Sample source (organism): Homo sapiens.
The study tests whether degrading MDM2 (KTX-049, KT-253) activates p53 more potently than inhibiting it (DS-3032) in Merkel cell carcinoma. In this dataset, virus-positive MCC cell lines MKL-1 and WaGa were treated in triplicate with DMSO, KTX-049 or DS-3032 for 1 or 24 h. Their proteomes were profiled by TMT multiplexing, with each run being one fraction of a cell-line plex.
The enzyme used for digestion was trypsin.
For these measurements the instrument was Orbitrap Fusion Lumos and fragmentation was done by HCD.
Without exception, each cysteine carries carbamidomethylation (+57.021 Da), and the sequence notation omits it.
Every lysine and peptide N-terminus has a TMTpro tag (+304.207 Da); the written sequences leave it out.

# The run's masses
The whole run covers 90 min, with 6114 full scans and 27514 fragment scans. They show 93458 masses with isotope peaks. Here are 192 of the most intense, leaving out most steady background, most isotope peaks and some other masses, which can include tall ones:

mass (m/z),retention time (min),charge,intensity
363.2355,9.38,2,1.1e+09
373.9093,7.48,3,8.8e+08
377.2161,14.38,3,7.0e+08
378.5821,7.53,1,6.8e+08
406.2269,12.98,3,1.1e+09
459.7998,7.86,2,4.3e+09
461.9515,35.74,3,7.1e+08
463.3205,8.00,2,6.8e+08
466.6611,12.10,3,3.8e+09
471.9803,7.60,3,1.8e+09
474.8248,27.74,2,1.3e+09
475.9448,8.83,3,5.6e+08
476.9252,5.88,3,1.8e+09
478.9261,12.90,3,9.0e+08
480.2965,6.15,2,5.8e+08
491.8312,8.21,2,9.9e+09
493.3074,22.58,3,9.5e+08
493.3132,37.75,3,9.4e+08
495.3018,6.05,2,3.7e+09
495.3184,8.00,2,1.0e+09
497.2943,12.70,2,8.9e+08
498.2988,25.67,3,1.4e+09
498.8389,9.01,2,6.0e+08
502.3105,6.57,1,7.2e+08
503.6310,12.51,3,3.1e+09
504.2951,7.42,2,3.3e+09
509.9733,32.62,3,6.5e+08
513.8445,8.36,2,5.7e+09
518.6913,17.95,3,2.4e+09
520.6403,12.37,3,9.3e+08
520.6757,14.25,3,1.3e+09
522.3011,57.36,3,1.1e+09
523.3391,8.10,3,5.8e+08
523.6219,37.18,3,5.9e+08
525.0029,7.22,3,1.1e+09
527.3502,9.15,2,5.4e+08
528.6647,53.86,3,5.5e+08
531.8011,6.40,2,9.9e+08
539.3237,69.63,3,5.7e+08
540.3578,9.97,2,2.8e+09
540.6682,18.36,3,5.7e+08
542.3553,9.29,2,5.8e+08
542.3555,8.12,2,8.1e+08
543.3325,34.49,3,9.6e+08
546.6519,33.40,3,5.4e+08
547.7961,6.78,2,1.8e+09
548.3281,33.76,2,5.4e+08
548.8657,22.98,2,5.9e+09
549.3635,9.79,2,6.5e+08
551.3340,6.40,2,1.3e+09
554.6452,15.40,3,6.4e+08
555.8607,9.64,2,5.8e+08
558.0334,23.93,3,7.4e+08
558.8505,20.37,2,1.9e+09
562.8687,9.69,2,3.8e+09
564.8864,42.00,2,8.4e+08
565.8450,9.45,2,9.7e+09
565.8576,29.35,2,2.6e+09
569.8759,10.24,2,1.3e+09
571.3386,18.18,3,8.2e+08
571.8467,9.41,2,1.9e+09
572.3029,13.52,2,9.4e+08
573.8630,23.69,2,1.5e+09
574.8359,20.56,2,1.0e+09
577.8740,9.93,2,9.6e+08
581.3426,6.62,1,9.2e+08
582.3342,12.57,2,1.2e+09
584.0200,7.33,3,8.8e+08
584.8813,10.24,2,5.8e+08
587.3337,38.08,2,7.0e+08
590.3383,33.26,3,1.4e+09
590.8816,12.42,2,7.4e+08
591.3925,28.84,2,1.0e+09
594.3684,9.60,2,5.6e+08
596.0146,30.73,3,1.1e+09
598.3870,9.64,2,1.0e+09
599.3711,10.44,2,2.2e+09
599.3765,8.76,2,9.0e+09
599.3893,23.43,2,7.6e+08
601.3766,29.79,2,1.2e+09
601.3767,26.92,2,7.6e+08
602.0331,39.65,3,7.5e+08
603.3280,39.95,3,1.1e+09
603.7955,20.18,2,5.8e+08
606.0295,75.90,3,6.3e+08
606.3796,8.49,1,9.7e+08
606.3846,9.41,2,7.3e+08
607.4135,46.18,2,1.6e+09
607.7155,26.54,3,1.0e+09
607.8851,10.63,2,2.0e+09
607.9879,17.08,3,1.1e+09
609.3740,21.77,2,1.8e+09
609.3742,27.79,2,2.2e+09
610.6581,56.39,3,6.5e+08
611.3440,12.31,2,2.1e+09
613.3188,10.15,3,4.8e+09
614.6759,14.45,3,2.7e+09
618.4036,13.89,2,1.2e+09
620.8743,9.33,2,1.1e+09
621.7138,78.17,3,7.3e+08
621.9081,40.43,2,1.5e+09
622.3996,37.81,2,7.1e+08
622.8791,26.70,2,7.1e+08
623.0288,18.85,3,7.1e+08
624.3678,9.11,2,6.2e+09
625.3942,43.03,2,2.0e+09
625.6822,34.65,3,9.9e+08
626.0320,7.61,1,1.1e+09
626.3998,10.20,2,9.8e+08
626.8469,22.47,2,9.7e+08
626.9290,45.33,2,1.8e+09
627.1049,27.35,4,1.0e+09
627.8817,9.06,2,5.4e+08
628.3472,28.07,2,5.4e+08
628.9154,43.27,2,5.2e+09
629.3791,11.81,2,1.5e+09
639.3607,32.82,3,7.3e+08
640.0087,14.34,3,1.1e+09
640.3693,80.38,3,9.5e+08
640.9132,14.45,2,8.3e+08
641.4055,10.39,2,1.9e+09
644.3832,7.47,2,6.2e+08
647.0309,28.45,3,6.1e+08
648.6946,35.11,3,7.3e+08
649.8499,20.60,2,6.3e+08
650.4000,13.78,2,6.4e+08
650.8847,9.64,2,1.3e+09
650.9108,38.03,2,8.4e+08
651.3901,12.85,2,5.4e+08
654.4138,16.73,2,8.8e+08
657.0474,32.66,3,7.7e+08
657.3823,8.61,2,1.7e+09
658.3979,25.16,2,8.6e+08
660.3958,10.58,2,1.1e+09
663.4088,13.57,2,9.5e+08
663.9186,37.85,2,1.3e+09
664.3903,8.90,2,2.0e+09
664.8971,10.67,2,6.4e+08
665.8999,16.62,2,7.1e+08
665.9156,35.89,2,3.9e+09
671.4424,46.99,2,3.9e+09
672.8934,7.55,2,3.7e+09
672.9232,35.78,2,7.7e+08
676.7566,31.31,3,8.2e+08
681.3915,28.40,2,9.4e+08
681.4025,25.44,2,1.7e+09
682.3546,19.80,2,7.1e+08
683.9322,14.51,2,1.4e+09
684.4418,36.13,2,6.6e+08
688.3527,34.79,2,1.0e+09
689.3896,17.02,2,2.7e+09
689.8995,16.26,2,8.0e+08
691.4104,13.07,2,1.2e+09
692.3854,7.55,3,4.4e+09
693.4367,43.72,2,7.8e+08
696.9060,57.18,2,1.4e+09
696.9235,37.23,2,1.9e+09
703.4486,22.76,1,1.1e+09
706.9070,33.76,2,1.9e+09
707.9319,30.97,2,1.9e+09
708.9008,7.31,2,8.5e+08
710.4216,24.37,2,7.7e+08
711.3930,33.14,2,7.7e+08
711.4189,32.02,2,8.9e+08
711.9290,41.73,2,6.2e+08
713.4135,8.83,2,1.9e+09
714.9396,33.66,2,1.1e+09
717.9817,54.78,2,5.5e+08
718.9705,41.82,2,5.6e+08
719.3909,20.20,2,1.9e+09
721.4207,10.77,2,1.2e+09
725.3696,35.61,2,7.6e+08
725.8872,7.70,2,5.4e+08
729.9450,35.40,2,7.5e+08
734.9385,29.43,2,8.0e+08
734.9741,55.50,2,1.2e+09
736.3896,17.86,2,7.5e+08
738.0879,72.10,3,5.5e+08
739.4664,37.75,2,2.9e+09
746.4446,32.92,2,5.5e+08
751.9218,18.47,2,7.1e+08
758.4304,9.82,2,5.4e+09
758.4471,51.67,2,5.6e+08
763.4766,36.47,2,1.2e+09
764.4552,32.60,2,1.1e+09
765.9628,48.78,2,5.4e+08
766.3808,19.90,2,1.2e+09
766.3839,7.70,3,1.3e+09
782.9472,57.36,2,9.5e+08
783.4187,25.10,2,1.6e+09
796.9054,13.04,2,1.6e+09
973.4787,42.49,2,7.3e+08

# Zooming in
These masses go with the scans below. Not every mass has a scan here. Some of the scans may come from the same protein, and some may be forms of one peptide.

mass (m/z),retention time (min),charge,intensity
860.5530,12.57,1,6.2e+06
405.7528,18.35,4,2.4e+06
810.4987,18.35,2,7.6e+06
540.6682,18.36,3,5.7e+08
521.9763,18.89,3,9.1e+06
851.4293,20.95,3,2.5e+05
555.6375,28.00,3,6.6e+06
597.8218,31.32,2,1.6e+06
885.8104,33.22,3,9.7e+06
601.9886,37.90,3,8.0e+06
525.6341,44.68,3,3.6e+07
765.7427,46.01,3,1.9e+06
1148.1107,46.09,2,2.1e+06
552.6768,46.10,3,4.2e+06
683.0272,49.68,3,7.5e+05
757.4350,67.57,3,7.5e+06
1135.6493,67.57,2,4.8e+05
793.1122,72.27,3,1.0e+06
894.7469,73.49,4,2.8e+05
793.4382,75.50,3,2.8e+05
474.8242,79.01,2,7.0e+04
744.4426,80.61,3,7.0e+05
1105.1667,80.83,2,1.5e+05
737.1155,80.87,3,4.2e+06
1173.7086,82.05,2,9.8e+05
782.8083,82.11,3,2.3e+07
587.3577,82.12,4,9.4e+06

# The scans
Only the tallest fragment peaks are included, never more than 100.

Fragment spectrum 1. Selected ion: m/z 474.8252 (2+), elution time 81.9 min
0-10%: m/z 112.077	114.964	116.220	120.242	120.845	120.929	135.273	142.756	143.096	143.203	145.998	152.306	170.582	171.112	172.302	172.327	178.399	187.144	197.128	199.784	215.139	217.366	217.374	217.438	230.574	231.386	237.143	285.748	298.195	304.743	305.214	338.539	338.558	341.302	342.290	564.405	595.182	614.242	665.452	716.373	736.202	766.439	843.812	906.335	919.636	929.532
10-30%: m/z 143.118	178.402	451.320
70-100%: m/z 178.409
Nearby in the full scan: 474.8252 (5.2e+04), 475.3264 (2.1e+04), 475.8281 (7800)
Candidates, best first: no reliable match

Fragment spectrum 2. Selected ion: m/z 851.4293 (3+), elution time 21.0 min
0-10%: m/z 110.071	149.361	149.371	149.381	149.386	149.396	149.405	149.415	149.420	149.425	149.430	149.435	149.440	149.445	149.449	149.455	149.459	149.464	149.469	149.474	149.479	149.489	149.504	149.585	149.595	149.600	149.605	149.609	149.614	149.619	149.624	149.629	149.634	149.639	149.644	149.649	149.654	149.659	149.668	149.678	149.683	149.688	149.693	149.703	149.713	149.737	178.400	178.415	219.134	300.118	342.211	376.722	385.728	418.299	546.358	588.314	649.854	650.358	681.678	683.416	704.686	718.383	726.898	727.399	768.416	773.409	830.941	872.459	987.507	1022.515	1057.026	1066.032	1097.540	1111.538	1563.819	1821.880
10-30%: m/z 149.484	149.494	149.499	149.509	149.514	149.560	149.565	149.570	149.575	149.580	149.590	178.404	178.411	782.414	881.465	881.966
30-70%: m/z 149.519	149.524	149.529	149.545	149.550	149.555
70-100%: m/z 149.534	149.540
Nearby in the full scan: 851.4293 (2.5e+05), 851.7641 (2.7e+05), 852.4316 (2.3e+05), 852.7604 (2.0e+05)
Candidates, best first:
1) IQHSITAQDHQPTPDSCIIS (highly likely)
Source protein: Nuclear transport factor 2 (NUTF2, P61970)
Assigned peaks:
b11++	782.41
b13++ isotope	881.97
b13++	881.47
b4-H2O++	376.72
b13-H2O++	872.46
b2	546.36
b4++	385.73
b16-NH3++	1022.52
b10++	718.38
y2	219.13
b1	418.30
b15++	987.51
b3	683.42
b12++	830.94
b3++	342.21
b11-H2O++	773.41
b11	1563.82
Imm-H	110.07
b9++ isotope	650.36
b9++	649.85

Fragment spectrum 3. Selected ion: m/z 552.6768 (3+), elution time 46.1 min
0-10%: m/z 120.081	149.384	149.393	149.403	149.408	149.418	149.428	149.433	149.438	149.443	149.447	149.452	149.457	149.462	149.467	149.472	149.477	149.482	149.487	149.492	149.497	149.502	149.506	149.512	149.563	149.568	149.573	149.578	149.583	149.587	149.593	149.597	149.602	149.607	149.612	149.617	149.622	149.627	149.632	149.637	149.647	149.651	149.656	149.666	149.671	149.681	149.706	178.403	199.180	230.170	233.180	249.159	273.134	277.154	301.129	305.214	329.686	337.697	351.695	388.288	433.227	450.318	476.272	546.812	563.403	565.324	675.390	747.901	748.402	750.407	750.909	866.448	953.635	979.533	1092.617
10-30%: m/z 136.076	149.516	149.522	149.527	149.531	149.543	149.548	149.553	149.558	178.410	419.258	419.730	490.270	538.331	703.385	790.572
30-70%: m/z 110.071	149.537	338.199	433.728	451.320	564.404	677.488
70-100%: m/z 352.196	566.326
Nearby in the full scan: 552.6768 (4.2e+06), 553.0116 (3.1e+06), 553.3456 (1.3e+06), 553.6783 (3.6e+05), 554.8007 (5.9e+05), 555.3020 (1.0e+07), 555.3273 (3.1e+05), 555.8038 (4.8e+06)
Candidates, best first:
1) NFHYLLIK (almost certain)
Source protein: C-C motif chemokine 19 (CCL19, Q99731)
Assigned peaks:
b3++	352.20
b2	566.33
b4++	433.73
Imm-H	110.07
y1	451.32
y2	564.40
y3	677.49
b3	703.39
Imm-Y	136.08
b5++	490.27
y4	790.57
b1	419.26
a2	538.33
a3	675.39
int(YL-CO)	249.16
y5	953.64
b6++	546.81
b4	866.45
int(YL)	277.15
cleaved tag	305.21
b5	979.53
Imm-F	120.08
int(HY-CO)	273.13
b6	1092.62
int(HY)	301.13

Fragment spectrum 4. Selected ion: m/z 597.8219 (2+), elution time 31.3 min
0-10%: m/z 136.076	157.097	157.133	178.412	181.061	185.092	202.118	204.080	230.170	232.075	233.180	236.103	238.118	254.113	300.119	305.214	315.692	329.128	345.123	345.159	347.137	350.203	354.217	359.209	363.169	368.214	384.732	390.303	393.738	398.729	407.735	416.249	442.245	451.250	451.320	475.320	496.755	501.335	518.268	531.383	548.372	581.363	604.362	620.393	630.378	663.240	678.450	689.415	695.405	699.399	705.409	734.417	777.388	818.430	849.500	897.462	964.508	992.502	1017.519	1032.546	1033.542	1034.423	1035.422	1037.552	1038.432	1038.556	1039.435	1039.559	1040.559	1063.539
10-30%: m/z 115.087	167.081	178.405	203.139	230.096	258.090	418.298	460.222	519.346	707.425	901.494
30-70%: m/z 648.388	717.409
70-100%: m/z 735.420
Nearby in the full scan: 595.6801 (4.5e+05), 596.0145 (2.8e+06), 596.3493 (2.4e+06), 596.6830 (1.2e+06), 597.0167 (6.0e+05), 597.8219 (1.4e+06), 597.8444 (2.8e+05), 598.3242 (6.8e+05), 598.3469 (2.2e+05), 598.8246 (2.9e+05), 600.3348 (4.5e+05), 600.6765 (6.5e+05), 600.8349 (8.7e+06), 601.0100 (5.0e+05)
Candidates, best first:
1) LTESPCAL (almost certain)
Source protein: Endoplasmin (HSP90B1, P14625)
Assigned peaks:
b4	735.42
b3	648.39
b4-H2O	717.41
b1	418.30
int(PC)	258.09
int(PC-CO)	230.10
b2	519.35
int(SP-H2O)	167.08
a4	707.43
y2	203.14
y4	460.22
b6	992.50
int(PCA)	329.13
a6	964.51
y3	363.17
a1	390.30
b2-H2O	501.34
a3	620.39
b3-H2O	630.38
cleaved tag	305.21
int(CA-CO)	204.08
int(CA)	232.08
int(SP-CO)	157.10
b7	1063.54
int(SP)	185.09
int(SPC)	345.12
y3-H2O	345.16

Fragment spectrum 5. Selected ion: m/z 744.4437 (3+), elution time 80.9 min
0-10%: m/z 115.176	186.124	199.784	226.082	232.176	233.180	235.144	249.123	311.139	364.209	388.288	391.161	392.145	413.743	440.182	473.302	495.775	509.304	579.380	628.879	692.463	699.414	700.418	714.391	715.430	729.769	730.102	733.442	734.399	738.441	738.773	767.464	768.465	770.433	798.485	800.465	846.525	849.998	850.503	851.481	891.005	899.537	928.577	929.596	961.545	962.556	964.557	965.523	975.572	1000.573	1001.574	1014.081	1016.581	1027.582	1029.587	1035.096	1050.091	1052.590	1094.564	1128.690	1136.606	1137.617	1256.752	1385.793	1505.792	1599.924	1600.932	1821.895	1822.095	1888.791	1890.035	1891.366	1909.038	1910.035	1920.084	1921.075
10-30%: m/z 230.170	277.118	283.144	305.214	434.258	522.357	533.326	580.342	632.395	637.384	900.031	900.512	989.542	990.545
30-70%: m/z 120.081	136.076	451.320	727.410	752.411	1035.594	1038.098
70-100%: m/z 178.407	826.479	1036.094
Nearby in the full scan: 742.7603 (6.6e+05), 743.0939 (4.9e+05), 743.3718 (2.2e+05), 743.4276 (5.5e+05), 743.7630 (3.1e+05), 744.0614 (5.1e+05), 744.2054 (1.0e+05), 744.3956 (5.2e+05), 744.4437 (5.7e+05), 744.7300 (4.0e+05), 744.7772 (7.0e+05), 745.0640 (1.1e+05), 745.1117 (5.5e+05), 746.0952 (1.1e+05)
Candidates, best first: no peptide assigned

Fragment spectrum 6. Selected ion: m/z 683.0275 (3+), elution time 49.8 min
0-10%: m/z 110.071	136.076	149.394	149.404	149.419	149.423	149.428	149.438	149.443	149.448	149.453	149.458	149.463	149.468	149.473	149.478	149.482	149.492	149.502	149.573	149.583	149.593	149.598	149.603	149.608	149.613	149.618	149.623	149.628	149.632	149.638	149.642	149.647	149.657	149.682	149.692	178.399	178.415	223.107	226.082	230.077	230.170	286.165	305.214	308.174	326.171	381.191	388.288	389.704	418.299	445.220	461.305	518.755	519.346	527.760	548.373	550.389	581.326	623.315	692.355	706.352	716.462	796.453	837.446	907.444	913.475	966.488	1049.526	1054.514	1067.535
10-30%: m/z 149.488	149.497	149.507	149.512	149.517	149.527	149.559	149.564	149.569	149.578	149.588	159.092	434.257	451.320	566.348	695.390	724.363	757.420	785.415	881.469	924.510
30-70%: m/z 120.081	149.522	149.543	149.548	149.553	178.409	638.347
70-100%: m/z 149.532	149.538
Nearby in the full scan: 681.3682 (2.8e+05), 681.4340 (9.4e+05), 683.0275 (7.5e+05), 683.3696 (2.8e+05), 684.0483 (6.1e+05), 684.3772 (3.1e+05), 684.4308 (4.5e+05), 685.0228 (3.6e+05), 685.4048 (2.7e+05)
Candidates, best first:
1) ASCTLETVWEDK (highly likely)
Source protein: Isoform 2 of Elongation factor 1-delta (EEF1D, P29692-2)
Assigned peaks:
y1	451.32
b4	724.36
y4	881.47
y2	566.35
y3	695.39
Imm-W	159.09
b7-H2O	1049.53
cleaved tag	305.21
b5	837.45
b4-H2O	706.35
b6	966.49
b3	623.32
b7	1067.54

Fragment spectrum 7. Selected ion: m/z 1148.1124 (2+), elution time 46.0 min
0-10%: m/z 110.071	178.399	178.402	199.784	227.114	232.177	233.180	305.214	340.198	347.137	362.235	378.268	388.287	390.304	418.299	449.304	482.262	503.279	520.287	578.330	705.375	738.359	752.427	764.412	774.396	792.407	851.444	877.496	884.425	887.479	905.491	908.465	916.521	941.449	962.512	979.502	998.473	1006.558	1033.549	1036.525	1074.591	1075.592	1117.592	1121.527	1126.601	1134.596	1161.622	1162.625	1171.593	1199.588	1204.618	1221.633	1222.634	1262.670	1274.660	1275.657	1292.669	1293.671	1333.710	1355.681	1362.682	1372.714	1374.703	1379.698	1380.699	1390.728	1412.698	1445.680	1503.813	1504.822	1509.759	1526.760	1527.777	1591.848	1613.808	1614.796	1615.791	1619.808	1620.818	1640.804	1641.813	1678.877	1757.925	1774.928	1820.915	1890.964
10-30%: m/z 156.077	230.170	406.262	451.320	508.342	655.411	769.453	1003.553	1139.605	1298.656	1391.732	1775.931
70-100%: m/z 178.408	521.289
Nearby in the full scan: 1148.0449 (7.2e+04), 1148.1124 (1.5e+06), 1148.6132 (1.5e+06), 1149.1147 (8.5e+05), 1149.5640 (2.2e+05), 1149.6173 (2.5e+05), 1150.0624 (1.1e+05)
Candidates, best first:
1) TDPSSLGATSASFNFGK (almost certain)
Source protein: Nuclear pore complex protein Nup50 (NUP50, Q9UKX7)
Assigned peaks:
b2	521.29
y2	508.34
y3	655.41
y6	1003.55
y4	769.45
y11 isotope	1391.73
b1	406.26
y1	451.32
prec-NH3++	1139.61
cleaved tag	305.21
y8 isotope	1162.63
y5	916.52
y11	1390.73
y8	1161.62
y9	1262.67
b6	905.49
b5	792.41
b8	1033.55
b4	705.38
b7	962.51
b9	1134.60
y7 isotope	1075.59
y7	1074.59
b11 isotope	1293.67
y15	1774.93
b5-H2O	774.40
a6	877.50
y12 isotope	1504.82
b6-H2O	887.48
y10	1333.71
b11-H2O isotope	1275.66
b11	1292.67
b2-H2O	503.28
b12	1379.70
b10 isotope	1222.63
y12	1503.81
b11-H2O	1274.66
a1	378.27
a5	764.41
b10	1221.63
y4-NH3	752.43
b14	1640.80
y11-H2O	1372.71
b13	1526.76

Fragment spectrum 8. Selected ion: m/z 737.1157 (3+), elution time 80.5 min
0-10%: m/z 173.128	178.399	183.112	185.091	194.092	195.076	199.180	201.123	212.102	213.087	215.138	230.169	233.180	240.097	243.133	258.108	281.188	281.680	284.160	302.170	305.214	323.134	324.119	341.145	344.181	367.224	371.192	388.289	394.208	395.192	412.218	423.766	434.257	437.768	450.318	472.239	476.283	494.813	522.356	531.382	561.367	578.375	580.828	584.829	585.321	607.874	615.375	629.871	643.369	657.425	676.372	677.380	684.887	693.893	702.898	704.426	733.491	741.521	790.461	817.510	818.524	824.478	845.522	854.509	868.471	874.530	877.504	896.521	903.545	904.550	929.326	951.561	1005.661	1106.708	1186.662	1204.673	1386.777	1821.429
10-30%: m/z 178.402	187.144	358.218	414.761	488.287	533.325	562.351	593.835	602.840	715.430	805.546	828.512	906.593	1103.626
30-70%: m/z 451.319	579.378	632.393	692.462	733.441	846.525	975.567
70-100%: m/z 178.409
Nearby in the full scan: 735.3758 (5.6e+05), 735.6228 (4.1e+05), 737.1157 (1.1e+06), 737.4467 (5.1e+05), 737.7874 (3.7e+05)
Candidates, best first:
1) EVVTLEQTVTLLQK (almost certain)
Source protein: Progesterone-induced-blocking factor 1 (PIBF1, Q8WXW3)
Assigned peaks:
y2	579.38
y1	451.32
b6	975.57
b4	733.44
y3	692.46
b5	846.53
b3	632.39
y5	906.59
b7	1103.63
b4-H2O	715.43
y2-NH3	562.35
b5-H2O	828.51
b2	533.33
y4	805.55
int(TL-CO)	187.14
int(TVT-H2O)	284.16
y2-H2O	561.37
b8-H2O	1186.66
int(EQ-H2O)	240.10
b1	434.26
int(LE)	243.13
b8	1204.67
int(TL)	215.14
int(TLE)	344.18
int(VT-CO)	173.13
y6	1005.66
cleaved tag	305.21
int(TVT)	302.17
y7	1106.71
int(LEQ)	371.19
a5	818.52
int(VT)	201.12
b10-H2O	1386.78
int(EQ)	258.11
int(VT-H2O)	183.11
int(TLEQ)	472.24
y2-NH3++	281.68

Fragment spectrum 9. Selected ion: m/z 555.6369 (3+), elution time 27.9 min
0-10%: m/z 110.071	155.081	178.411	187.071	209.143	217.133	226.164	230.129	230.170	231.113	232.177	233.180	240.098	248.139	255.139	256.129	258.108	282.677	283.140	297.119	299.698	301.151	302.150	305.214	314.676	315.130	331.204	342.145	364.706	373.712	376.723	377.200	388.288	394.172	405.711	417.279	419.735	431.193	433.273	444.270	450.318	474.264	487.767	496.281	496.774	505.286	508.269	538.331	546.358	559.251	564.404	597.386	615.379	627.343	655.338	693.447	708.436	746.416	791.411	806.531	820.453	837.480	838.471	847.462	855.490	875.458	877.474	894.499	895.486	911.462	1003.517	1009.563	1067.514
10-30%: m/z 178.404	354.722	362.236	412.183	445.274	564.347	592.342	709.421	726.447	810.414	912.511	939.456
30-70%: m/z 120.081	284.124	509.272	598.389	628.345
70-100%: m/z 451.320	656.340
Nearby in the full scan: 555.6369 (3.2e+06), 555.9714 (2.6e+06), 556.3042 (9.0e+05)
Candidates, best first:
1) GM(ox)FPGEQFK (almost certain)
Source protein: 1-acyl-sn-glycerol-3-phosphate acyltransferase gamma (AGPAT3, Q9NRZ7)
Assigned peaks:
b3	656.34
y1	451.32
b2	509.27
y2	598.39
Imm-F	120.08
a3	628.35
int(PGE)	284.12
b3-CH4SO	592.34
y3	726.45
y3-NH3	709.42
b1	362.24
b2-CH4SO	445.27
int(PGEQ)	412.18
b6	939.46
b5	810.41
y5	912.51
int(PG)	155.08
b6-CH4SO	875.46
cleaved tag	305.21
b5-CH4SO	746.42
y5-NH3	895.49
y6++	505.29
int(EQ-H2O)	240.10
y2++	299.70
y3-H2O	708.44
a6	911.46
y4	855.49
y6-H2O++	496.28
b7	1067.51
b7-CH4SO	1003.52
y5-H2O	894.50
int(GEQ)	315.13
y6-NH3++	496.77
y6	1009.56
int(PGEQF)	559.25
int(FPGE)	431.19
int(GE)	187.07
y4-H2O	837.48
int(EQ)	258.11
y4-NH3	838.47
int(FPG)	302.15
y1++	226.16
int(GEQ-H2O)	297.12
y4-NH3++	419.74

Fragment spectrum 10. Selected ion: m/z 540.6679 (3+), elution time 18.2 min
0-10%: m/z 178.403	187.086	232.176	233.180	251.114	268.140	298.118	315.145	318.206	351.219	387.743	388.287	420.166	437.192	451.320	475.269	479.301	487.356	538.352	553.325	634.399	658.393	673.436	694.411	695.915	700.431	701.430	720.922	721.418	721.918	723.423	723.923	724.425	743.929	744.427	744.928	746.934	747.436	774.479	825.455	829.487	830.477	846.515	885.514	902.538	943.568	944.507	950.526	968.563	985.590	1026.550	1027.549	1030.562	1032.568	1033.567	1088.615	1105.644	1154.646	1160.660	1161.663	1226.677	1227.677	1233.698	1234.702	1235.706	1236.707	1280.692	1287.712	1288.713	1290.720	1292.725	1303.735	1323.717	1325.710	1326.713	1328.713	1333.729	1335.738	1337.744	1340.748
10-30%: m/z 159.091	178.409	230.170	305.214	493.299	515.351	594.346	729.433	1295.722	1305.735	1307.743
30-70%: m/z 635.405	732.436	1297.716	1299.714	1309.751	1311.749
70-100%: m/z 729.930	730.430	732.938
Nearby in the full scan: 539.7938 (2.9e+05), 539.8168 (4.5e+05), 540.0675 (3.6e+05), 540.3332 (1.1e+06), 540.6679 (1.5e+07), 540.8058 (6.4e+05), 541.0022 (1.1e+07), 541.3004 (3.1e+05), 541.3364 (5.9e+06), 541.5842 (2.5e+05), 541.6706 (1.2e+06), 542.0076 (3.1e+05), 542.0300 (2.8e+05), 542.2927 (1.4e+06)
Candidates, best first:
1) PIWQRPSK (almost certain)
Source protein: Endoplasmin (HSP90B1, P14625)
Assigned peaks:
y3	635.41
b2	515.35
b5++	493.30
cleaved tag	305.21
Imm-W	159.09
b3	701.43
y1	451.32
a2	487.36
y4-NH3	774.48
y2	538.35
y3++	318.21
b4	829.49
b5-NH3	968.56
y6	1105.64
a3	673.44
y5-NH3	902.54
y6++	553.33
b5	985.59
y4-NH3++	387.74
y6-NH3	1088.62

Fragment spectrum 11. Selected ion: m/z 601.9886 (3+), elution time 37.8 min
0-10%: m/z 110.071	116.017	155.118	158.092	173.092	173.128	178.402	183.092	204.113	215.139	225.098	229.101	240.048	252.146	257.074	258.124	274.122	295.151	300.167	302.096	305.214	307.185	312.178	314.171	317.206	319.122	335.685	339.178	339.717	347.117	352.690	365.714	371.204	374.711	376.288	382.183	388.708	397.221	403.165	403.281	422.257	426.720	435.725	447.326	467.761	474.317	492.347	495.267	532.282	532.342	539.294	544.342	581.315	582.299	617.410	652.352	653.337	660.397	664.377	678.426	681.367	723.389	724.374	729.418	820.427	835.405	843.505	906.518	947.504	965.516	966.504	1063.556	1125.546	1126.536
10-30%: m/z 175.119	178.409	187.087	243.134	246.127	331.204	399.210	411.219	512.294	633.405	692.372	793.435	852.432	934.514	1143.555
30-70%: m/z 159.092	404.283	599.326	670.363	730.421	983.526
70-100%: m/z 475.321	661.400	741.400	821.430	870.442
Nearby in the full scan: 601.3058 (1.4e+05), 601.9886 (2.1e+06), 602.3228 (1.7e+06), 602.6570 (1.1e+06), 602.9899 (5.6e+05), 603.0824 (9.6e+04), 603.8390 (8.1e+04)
Candidates, best first:
1) VAWCLEAASLSHR (almost certain)
Source protein: Isoform 2 of Elongation factor 1-delta (EEF1D, P29692-2)
Assigned peaks:
y7	741.40
b2	475.32
y8	870.44
b4	821.43
b3	661.40
y6	670.36
y5	599.33
y9	983.53
b1	404.28
Imm-W	159.09
y1	175.12
y3	399.21
y8-H2O	852.43
y4	512.29
a3	633.41
b5	934.51
a4	793.44
int(CL-CO)	246.13
y10	1143.56
int(LE)	243.13
y2	312.18
int(CLE)	403.17
a1	376.29
b6	1063.56
y2-NH3	295.15
y3-NH3	382.18
y7-NH3	724.37
int(LE-CO)	215.14
y7-H2O	723.39
y8-H2O++	426.72
int(SH)	225.10
y6-NH3	653.34
y5++	300.17
int(AW)	258.12
int(CL)	274.12
y6++	335.69
y5-NH3	582.30
y6-H2O	652.35
y9-H2O	965.52
Imm-H	110.07
y9-NH3	966.50
y1-NH3	158.09
y7++	371.20
int(WC-CO)	319.12
a5	906.52
int(LEA)	314.17
cleaved tag	305.21
y5-H2O	581.32
y10-NH3	1126.54
int(WC)	347.12
y4-NH3	495.27
a2	447.33
y10-H2O	1125.55
y8++	435.73

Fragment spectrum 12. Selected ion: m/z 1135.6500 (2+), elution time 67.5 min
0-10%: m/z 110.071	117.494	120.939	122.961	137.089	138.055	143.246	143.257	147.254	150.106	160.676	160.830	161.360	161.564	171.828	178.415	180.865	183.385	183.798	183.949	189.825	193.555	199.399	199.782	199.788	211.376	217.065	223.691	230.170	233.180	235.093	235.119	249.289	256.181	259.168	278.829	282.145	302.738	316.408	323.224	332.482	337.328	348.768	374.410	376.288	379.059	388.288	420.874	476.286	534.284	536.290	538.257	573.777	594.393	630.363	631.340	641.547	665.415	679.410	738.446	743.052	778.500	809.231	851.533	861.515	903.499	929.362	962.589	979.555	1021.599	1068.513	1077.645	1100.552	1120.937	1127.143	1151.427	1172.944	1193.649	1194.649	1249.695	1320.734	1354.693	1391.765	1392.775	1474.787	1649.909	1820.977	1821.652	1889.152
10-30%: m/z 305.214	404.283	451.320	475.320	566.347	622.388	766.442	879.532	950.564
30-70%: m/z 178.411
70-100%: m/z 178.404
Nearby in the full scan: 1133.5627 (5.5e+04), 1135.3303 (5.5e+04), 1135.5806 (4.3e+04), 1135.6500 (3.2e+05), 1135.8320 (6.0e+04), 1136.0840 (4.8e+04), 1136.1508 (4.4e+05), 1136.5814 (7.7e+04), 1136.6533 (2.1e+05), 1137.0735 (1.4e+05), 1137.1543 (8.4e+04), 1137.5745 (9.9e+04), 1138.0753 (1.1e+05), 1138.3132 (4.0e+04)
Candidates, best first:
1) VAFGSLAAN(deam)GPTTLVDK (highly likely)
Source protein: Nuclear pore complex protein Nup50 (NUP50, Q9UKX7)
Assigned peaks:
b1	404.28
y1	451.32
b2	475.32
y2	566.35
b7	950.56
b3	622.39
b5	766.44
b6	879.53
cleaved tag	305.21
y3	665.42
b8	1021.60
a1	376.29
y9	1249.70
b10 isotope	1194.65
b10	1193.65
y4	778.50
y7	1077.65
b4	679.41
b6-H2O	861.52
y10	1320.73
a6	851.53
prec-NH3++	1127.14
a3	594.39
b13-H2O	1474.79
a5	738.45
y6-H2O	962.59

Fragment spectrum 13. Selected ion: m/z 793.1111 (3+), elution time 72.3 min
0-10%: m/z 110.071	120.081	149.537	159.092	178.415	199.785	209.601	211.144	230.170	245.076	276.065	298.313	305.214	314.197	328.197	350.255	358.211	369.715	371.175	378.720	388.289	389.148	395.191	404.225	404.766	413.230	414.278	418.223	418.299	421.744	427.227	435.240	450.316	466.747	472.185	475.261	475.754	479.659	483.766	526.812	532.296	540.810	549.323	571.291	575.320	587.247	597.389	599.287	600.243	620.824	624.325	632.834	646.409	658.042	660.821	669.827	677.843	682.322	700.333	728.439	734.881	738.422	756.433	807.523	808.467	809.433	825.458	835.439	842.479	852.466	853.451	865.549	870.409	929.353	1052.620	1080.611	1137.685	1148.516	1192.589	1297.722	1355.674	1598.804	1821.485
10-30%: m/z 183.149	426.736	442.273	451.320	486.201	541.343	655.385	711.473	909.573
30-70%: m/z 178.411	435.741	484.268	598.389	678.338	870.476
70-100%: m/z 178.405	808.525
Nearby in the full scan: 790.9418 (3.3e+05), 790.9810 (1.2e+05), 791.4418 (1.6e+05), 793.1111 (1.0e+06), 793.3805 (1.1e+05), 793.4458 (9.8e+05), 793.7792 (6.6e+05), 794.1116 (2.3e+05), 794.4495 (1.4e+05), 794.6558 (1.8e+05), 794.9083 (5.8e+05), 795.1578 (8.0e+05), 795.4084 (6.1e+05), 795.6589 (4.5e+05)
Candidates, best first:
1) HVNTNPLCDLTPIFK (almost certain)
Source protein: Nuclear pore complex protein Nup50 (NUP50, Q9UKX7)
Assigned peaks:
y4	808.53
b5	870.48
y2	598.39
b5++	435.74
b9++	678.34
b6++	484.27
y1	451.32
int(PL-CO)	183.15
int(PLCD)	486.20
b1	442.27
b2	541.34
y5	909.57
b3	655.39
b5-H2O++	426.74
y3	711.47
b7++	540.81
b7	1080.61
b4	756.43
b9-NH3++	669.83
y4++	404.77
b5-H2O	852.47
int(PL)	211.14
int(CD)	276.07
b4-H2O++	369.72
b6-NH3++	475.75
a5	842.48
Imm-F	120.08
b5-NH3	853.45
b9	1355.67
int(LCD)	389.15
int(PLC)	371.18
b3++	328.20
b4++	378.72
cleaved tag	305.21
b6-H2O++	475.26
a1	414.28
y7	1137.69
b5-NH3++	427.23
int(PLCDL)	599.29
y8	1297.72
a7	1052.62
a4	728.44
b7-NH3++	532.30
b8++	620.82
b10++	734.88
Imm-H	110.07
b4-H2O	738.42
int(PIF)	358.21
int(PLCDLT)	700.33

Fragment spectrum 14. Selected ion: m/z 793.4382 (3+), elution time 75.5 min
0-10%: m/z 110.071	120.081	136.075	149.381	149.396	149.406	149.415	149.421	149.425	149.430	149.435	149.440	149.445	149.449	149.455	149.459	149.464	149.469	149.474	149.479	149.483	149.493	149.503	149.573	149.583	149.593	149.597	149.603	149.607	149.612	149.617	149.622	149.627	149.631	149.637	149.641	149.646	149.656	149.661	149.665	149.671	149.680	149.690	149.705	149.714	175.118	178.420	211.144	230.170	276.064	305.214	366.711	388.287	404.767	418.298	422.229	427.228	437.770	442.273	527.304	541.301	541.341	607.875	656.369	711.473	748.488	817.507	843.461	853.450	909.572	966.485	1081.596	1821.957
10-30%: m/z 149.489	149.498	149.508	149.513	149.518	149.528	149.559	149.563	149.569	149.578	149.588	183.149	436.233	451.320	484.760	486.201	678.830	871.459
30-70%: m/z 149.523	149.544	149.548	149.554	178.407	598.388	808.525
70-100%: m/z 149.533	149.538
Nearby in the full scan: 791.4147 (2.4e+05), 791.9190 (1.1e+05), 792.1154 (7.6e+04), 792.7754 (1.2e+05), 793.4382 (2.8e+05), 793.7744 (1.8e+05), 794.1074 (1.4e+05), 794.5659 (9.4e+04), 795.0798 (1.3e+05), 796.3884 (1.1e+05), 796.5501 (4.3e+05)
Against scan 13, this peptide measures about 0.98 Da heavier. The peaks in common include scan 13's b1, b2, y1, y2, y3, y4, y4++ and y5. Moved by the same mass, divided by the ion's charge: that scan's b3 to 656.37, b5 to 871.46, b5++ to 436.23, b6++ to 484.76, b7 to 1081.60.
Candidates, best first:
1) HVN(deam)TNPLCDLTPIFK (highly likely)
2) HVNTN(deam)PLCDLTPIFK (less likely)
Source protein: Nuclear pore complex protein Nup50 (NUP50, Q9UKX7)
Assigned peaks (top candidate):
y4	808.53
y2	598.39
b5	871.46
b5++	436.23
y1	451.32
b9++	678.83
b6++	484.76
int(PLCD)	486.20
b5-H2O++	427.23
y5	909.57
b1	442.27
cleaved tag	305.21
b7	1081.60
y3	711.47
b7++	541.30
b3	656.37
b2	541.34
b5-H2O	853.45
Imm-F	120.08
Imm-H	110.07
y4++	404.77
a5	843.46

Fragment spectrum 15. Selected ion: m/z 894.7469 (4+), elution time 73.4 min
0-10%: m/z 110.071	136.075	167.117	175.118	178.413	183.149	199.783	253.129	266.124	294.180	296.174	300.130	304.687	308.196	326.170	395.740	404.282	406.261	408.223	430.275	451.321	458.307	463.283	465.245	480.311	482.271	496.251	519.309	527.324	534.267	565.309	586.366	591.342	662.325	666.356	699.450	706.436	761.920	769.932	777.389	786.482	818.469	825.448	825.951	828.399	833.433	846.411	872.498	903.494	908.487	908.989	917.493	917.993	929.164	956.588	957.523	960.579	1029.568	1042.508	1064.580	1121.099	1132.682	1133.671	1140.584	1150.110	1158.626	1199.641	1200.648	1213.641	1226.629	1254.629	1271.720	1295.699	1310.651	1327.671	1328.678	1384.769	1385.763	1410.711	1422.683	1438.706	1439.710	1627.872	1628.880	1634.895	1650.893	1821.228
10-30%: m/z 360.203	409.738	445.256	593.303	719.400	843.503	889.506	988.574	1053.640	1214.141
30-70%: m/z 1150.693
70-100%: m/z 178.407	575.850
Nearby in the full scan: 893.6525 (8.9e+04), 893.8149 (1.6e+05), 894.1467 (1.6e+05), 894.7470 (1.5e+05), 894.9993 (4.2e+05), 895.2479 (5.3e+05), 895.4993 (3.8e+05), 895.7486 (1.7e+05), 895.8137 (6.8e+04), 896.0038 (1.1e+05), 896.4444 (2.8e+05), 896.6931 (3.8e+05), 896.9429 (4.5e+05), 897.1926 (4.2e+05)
Candidates, best first:
1) TGQQVAVPDLAHQPSPPVNGQPPLGSLQALVR (almost certain)
Source protein: Isoform 2 of Elongation factor 1-delta (EEF1D, P29692-2)
Assigned peaks:
y11++	575.85
y11	1150.69
b7	988.57
y10	1053.64
b4	719.40
b6	889.51
y8	843.50
int(PPVNGQ)	593.30
int(PDLAHQ)	662.33
y10++	527.32
b5	818.47
y9	956.59
b13++ isotope	825.95
b3	591.34
b15++ isotope	917.99
b13++	825.45
b1	406.26
y1	175.12
b15-H2O++ isotope	908.99
b9	1200.65
b15++	917.49
b2	463.28
Imm-H	110.07
y7	786.48
y5	586.37
b11 isotope	1385.76
b21++	1213.64
y11-NH3	1133.67
int(HQ)	266.12
int(PPV)	294.18
int(PPVNG)	465.25
int(PPVN)	408.22
int(NGQ)	300.13
y6	699.45
b15-H2O++	908.49
int(PDLAH)	534.27
int(PPL)	308.20
b11	1384.77
a7	960.58
y4	458.31
b19++	1121.10
int(PVNGQ)	496.25
y11-H2O	1132.68
int(PDL)	326.17

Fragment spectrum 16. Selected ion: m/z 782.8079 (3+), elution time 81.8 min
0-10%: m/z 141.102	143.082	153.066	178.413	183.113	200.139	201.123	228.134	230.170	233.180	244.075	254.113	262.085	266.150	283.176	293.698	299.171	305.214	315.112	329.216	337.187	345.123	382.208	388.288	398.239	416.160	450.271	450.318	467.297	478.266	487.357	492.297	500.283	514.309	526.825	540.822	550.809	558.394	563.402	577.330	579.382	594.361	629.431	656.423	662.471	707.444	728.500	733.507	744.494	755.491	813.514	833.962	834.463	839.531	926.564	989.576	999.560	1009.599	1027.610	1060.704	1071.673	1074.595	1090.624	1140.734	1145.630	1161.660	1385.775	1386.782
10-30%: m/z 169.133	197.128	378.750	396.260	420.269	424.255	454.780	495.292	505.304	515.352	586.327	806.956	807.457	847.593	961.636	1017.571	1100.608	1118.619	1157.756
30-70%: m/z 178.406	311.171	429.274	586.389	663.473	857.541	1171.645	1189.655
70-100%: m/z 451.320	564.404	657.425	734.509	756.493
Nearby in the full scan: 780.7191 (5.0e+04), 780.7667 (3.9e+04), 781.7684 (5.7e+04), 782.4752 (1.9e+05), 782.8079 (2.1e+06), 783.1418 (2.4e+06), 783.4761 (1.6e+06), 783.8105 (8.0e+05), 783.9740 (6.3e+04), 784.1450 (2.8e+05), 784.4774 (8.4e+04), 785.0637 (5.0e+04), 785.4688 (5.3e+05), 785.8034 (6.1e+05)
Candidates, best first:
1) PLAAVTCTAPVNIAVIK (almost certain)
Source protein: Diphosphomevalonate decarboxylase (MVD, P53602)
Assigned peaks:
y2	564.40
b4	657.43
y1	451.32
y4	734.51
b5	756.49
int(PVN)	311.17
y3	663.47
b9	1189.66
b3	586.39
b9-H2O	1171.65
b6	857.54
y8	1157.76
int(PVNI)	424.26
int(PV-CO)	169.13
b8	1118.62
int(PVNIA)	495.29
b2	515.35
y6	961.64
y5	847.59
b8-H2O	1100.61
b7	1017.57
int(PV)	197.13
int(NI-CO)	200.14
int(NI)	228.13
b6-H2O	839.53
int(PVNIAV)	594.36
int(NIA)	299.17
cleaved tag	305.21
int(APVN)	382.21
a9	1161.66
b7-H2O	999.56
a5	728.50
int(VNIA)	398.24
y10-H2O++	656.42
a7	989.58
int(TC)	262.09
y7	1060.70
int(TC-H2O)	244.08
b11 isotope	1386.78
b11	1385.78
int(VT-H2O)	183.11
a2	487.36
a3	558.39
y8-NH3	1140.73
int(VT)	201.12
a8	1090.62
y8++	579.38
a4	629.43
int(AA)	143.08

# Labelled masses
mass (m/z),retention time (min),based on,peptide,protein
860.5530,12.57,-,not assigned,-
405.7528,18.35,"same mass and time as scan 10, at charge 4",PIWQRPSK,HSP90B1
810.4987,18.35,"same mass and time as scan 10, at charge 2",PIWQRPSK,HSP90B1
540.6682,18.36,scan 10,PIWQRPSK,HSP90B1
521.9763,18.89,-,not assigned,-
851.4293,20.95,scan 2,IQHSITAQDHQPTPDSCIIS,NUTF2
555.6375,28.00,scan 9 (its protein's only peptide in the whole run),GM(ox)FPGEQFK,AGPAT3 (rests on one peptide)
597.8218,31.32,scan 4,LTESPCAL,HSP90B1
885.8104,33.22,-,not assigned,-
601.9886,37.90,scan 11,VAWCLEAASLSHR,EEF1D
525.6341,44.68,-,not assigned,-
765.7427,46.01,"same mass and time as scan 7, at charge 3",TDPSSLGATSASFNFGK,NUP50
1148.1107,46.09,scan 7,TDPSSLGATSASFNFGK,NUP50
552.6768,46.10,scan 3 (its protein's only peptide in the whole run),NFHYLLIK,CCL19 (rests on one peptide)
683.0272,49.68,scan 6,ASCTLETVWEDK,EEF1D
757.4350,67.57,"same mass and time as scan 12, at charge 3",VAFGSLAAN(deam)GPTTLVDK,NUP50
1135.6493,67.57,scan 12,VAFGSLAAN(deam)GPTTLVDK,NUP50
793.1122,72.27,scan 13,HVNTNPLCDLTPIFK,NUP50
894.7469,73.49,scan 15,TGQQVAVPDLAHQPSPPVNGQPPLGSLQALVR,EEF1D
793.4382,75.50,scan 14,HVN(deam)TNPLCDLTPIFK (site uncertain),NUP50
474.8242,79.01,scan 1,not assigned,-
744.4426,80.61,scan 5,not assigned,-
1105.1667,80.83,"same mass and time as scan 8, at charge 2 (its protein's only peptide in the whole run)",EVVTLEQTVTLLQK,PIBF1 (rests on one peptide)
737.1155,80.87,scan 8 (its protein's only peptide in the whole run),EVVTLEQTVTLLQK,PIBF1 (rests on one peptide)
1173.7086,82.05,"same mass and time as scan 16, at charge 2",PLAAVTCTAPVNIAVIK,MVD
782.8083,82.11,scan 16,PLAAVTCTAPVNIAVIK,MVD
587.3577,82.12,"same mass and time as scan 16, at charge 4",PLAAVTCTAPVNIAVIK,MVD

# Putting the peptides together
- Scans 4 and 10: 2 peptides of Endoplasmin (HSP90B1, P14625). These scans cover residues 341-348 and 640-647 of its 803 residues.
- Scans 6, 11 and 15: 3 peptides of Isoform 2 of Elongation factor 1-delta (EEF1D, P29692-2). These scans cover residues 6-17, 199-230 and 337-349 of its 647 residues.
- Scans 7, 12, 13 and 14: 3 peptides of Nuclear pore complex protein Nup50 (NUP50, Q9UKX7). These scans cover residues 111-127, 174-188 and 259-275 of its 468 residues.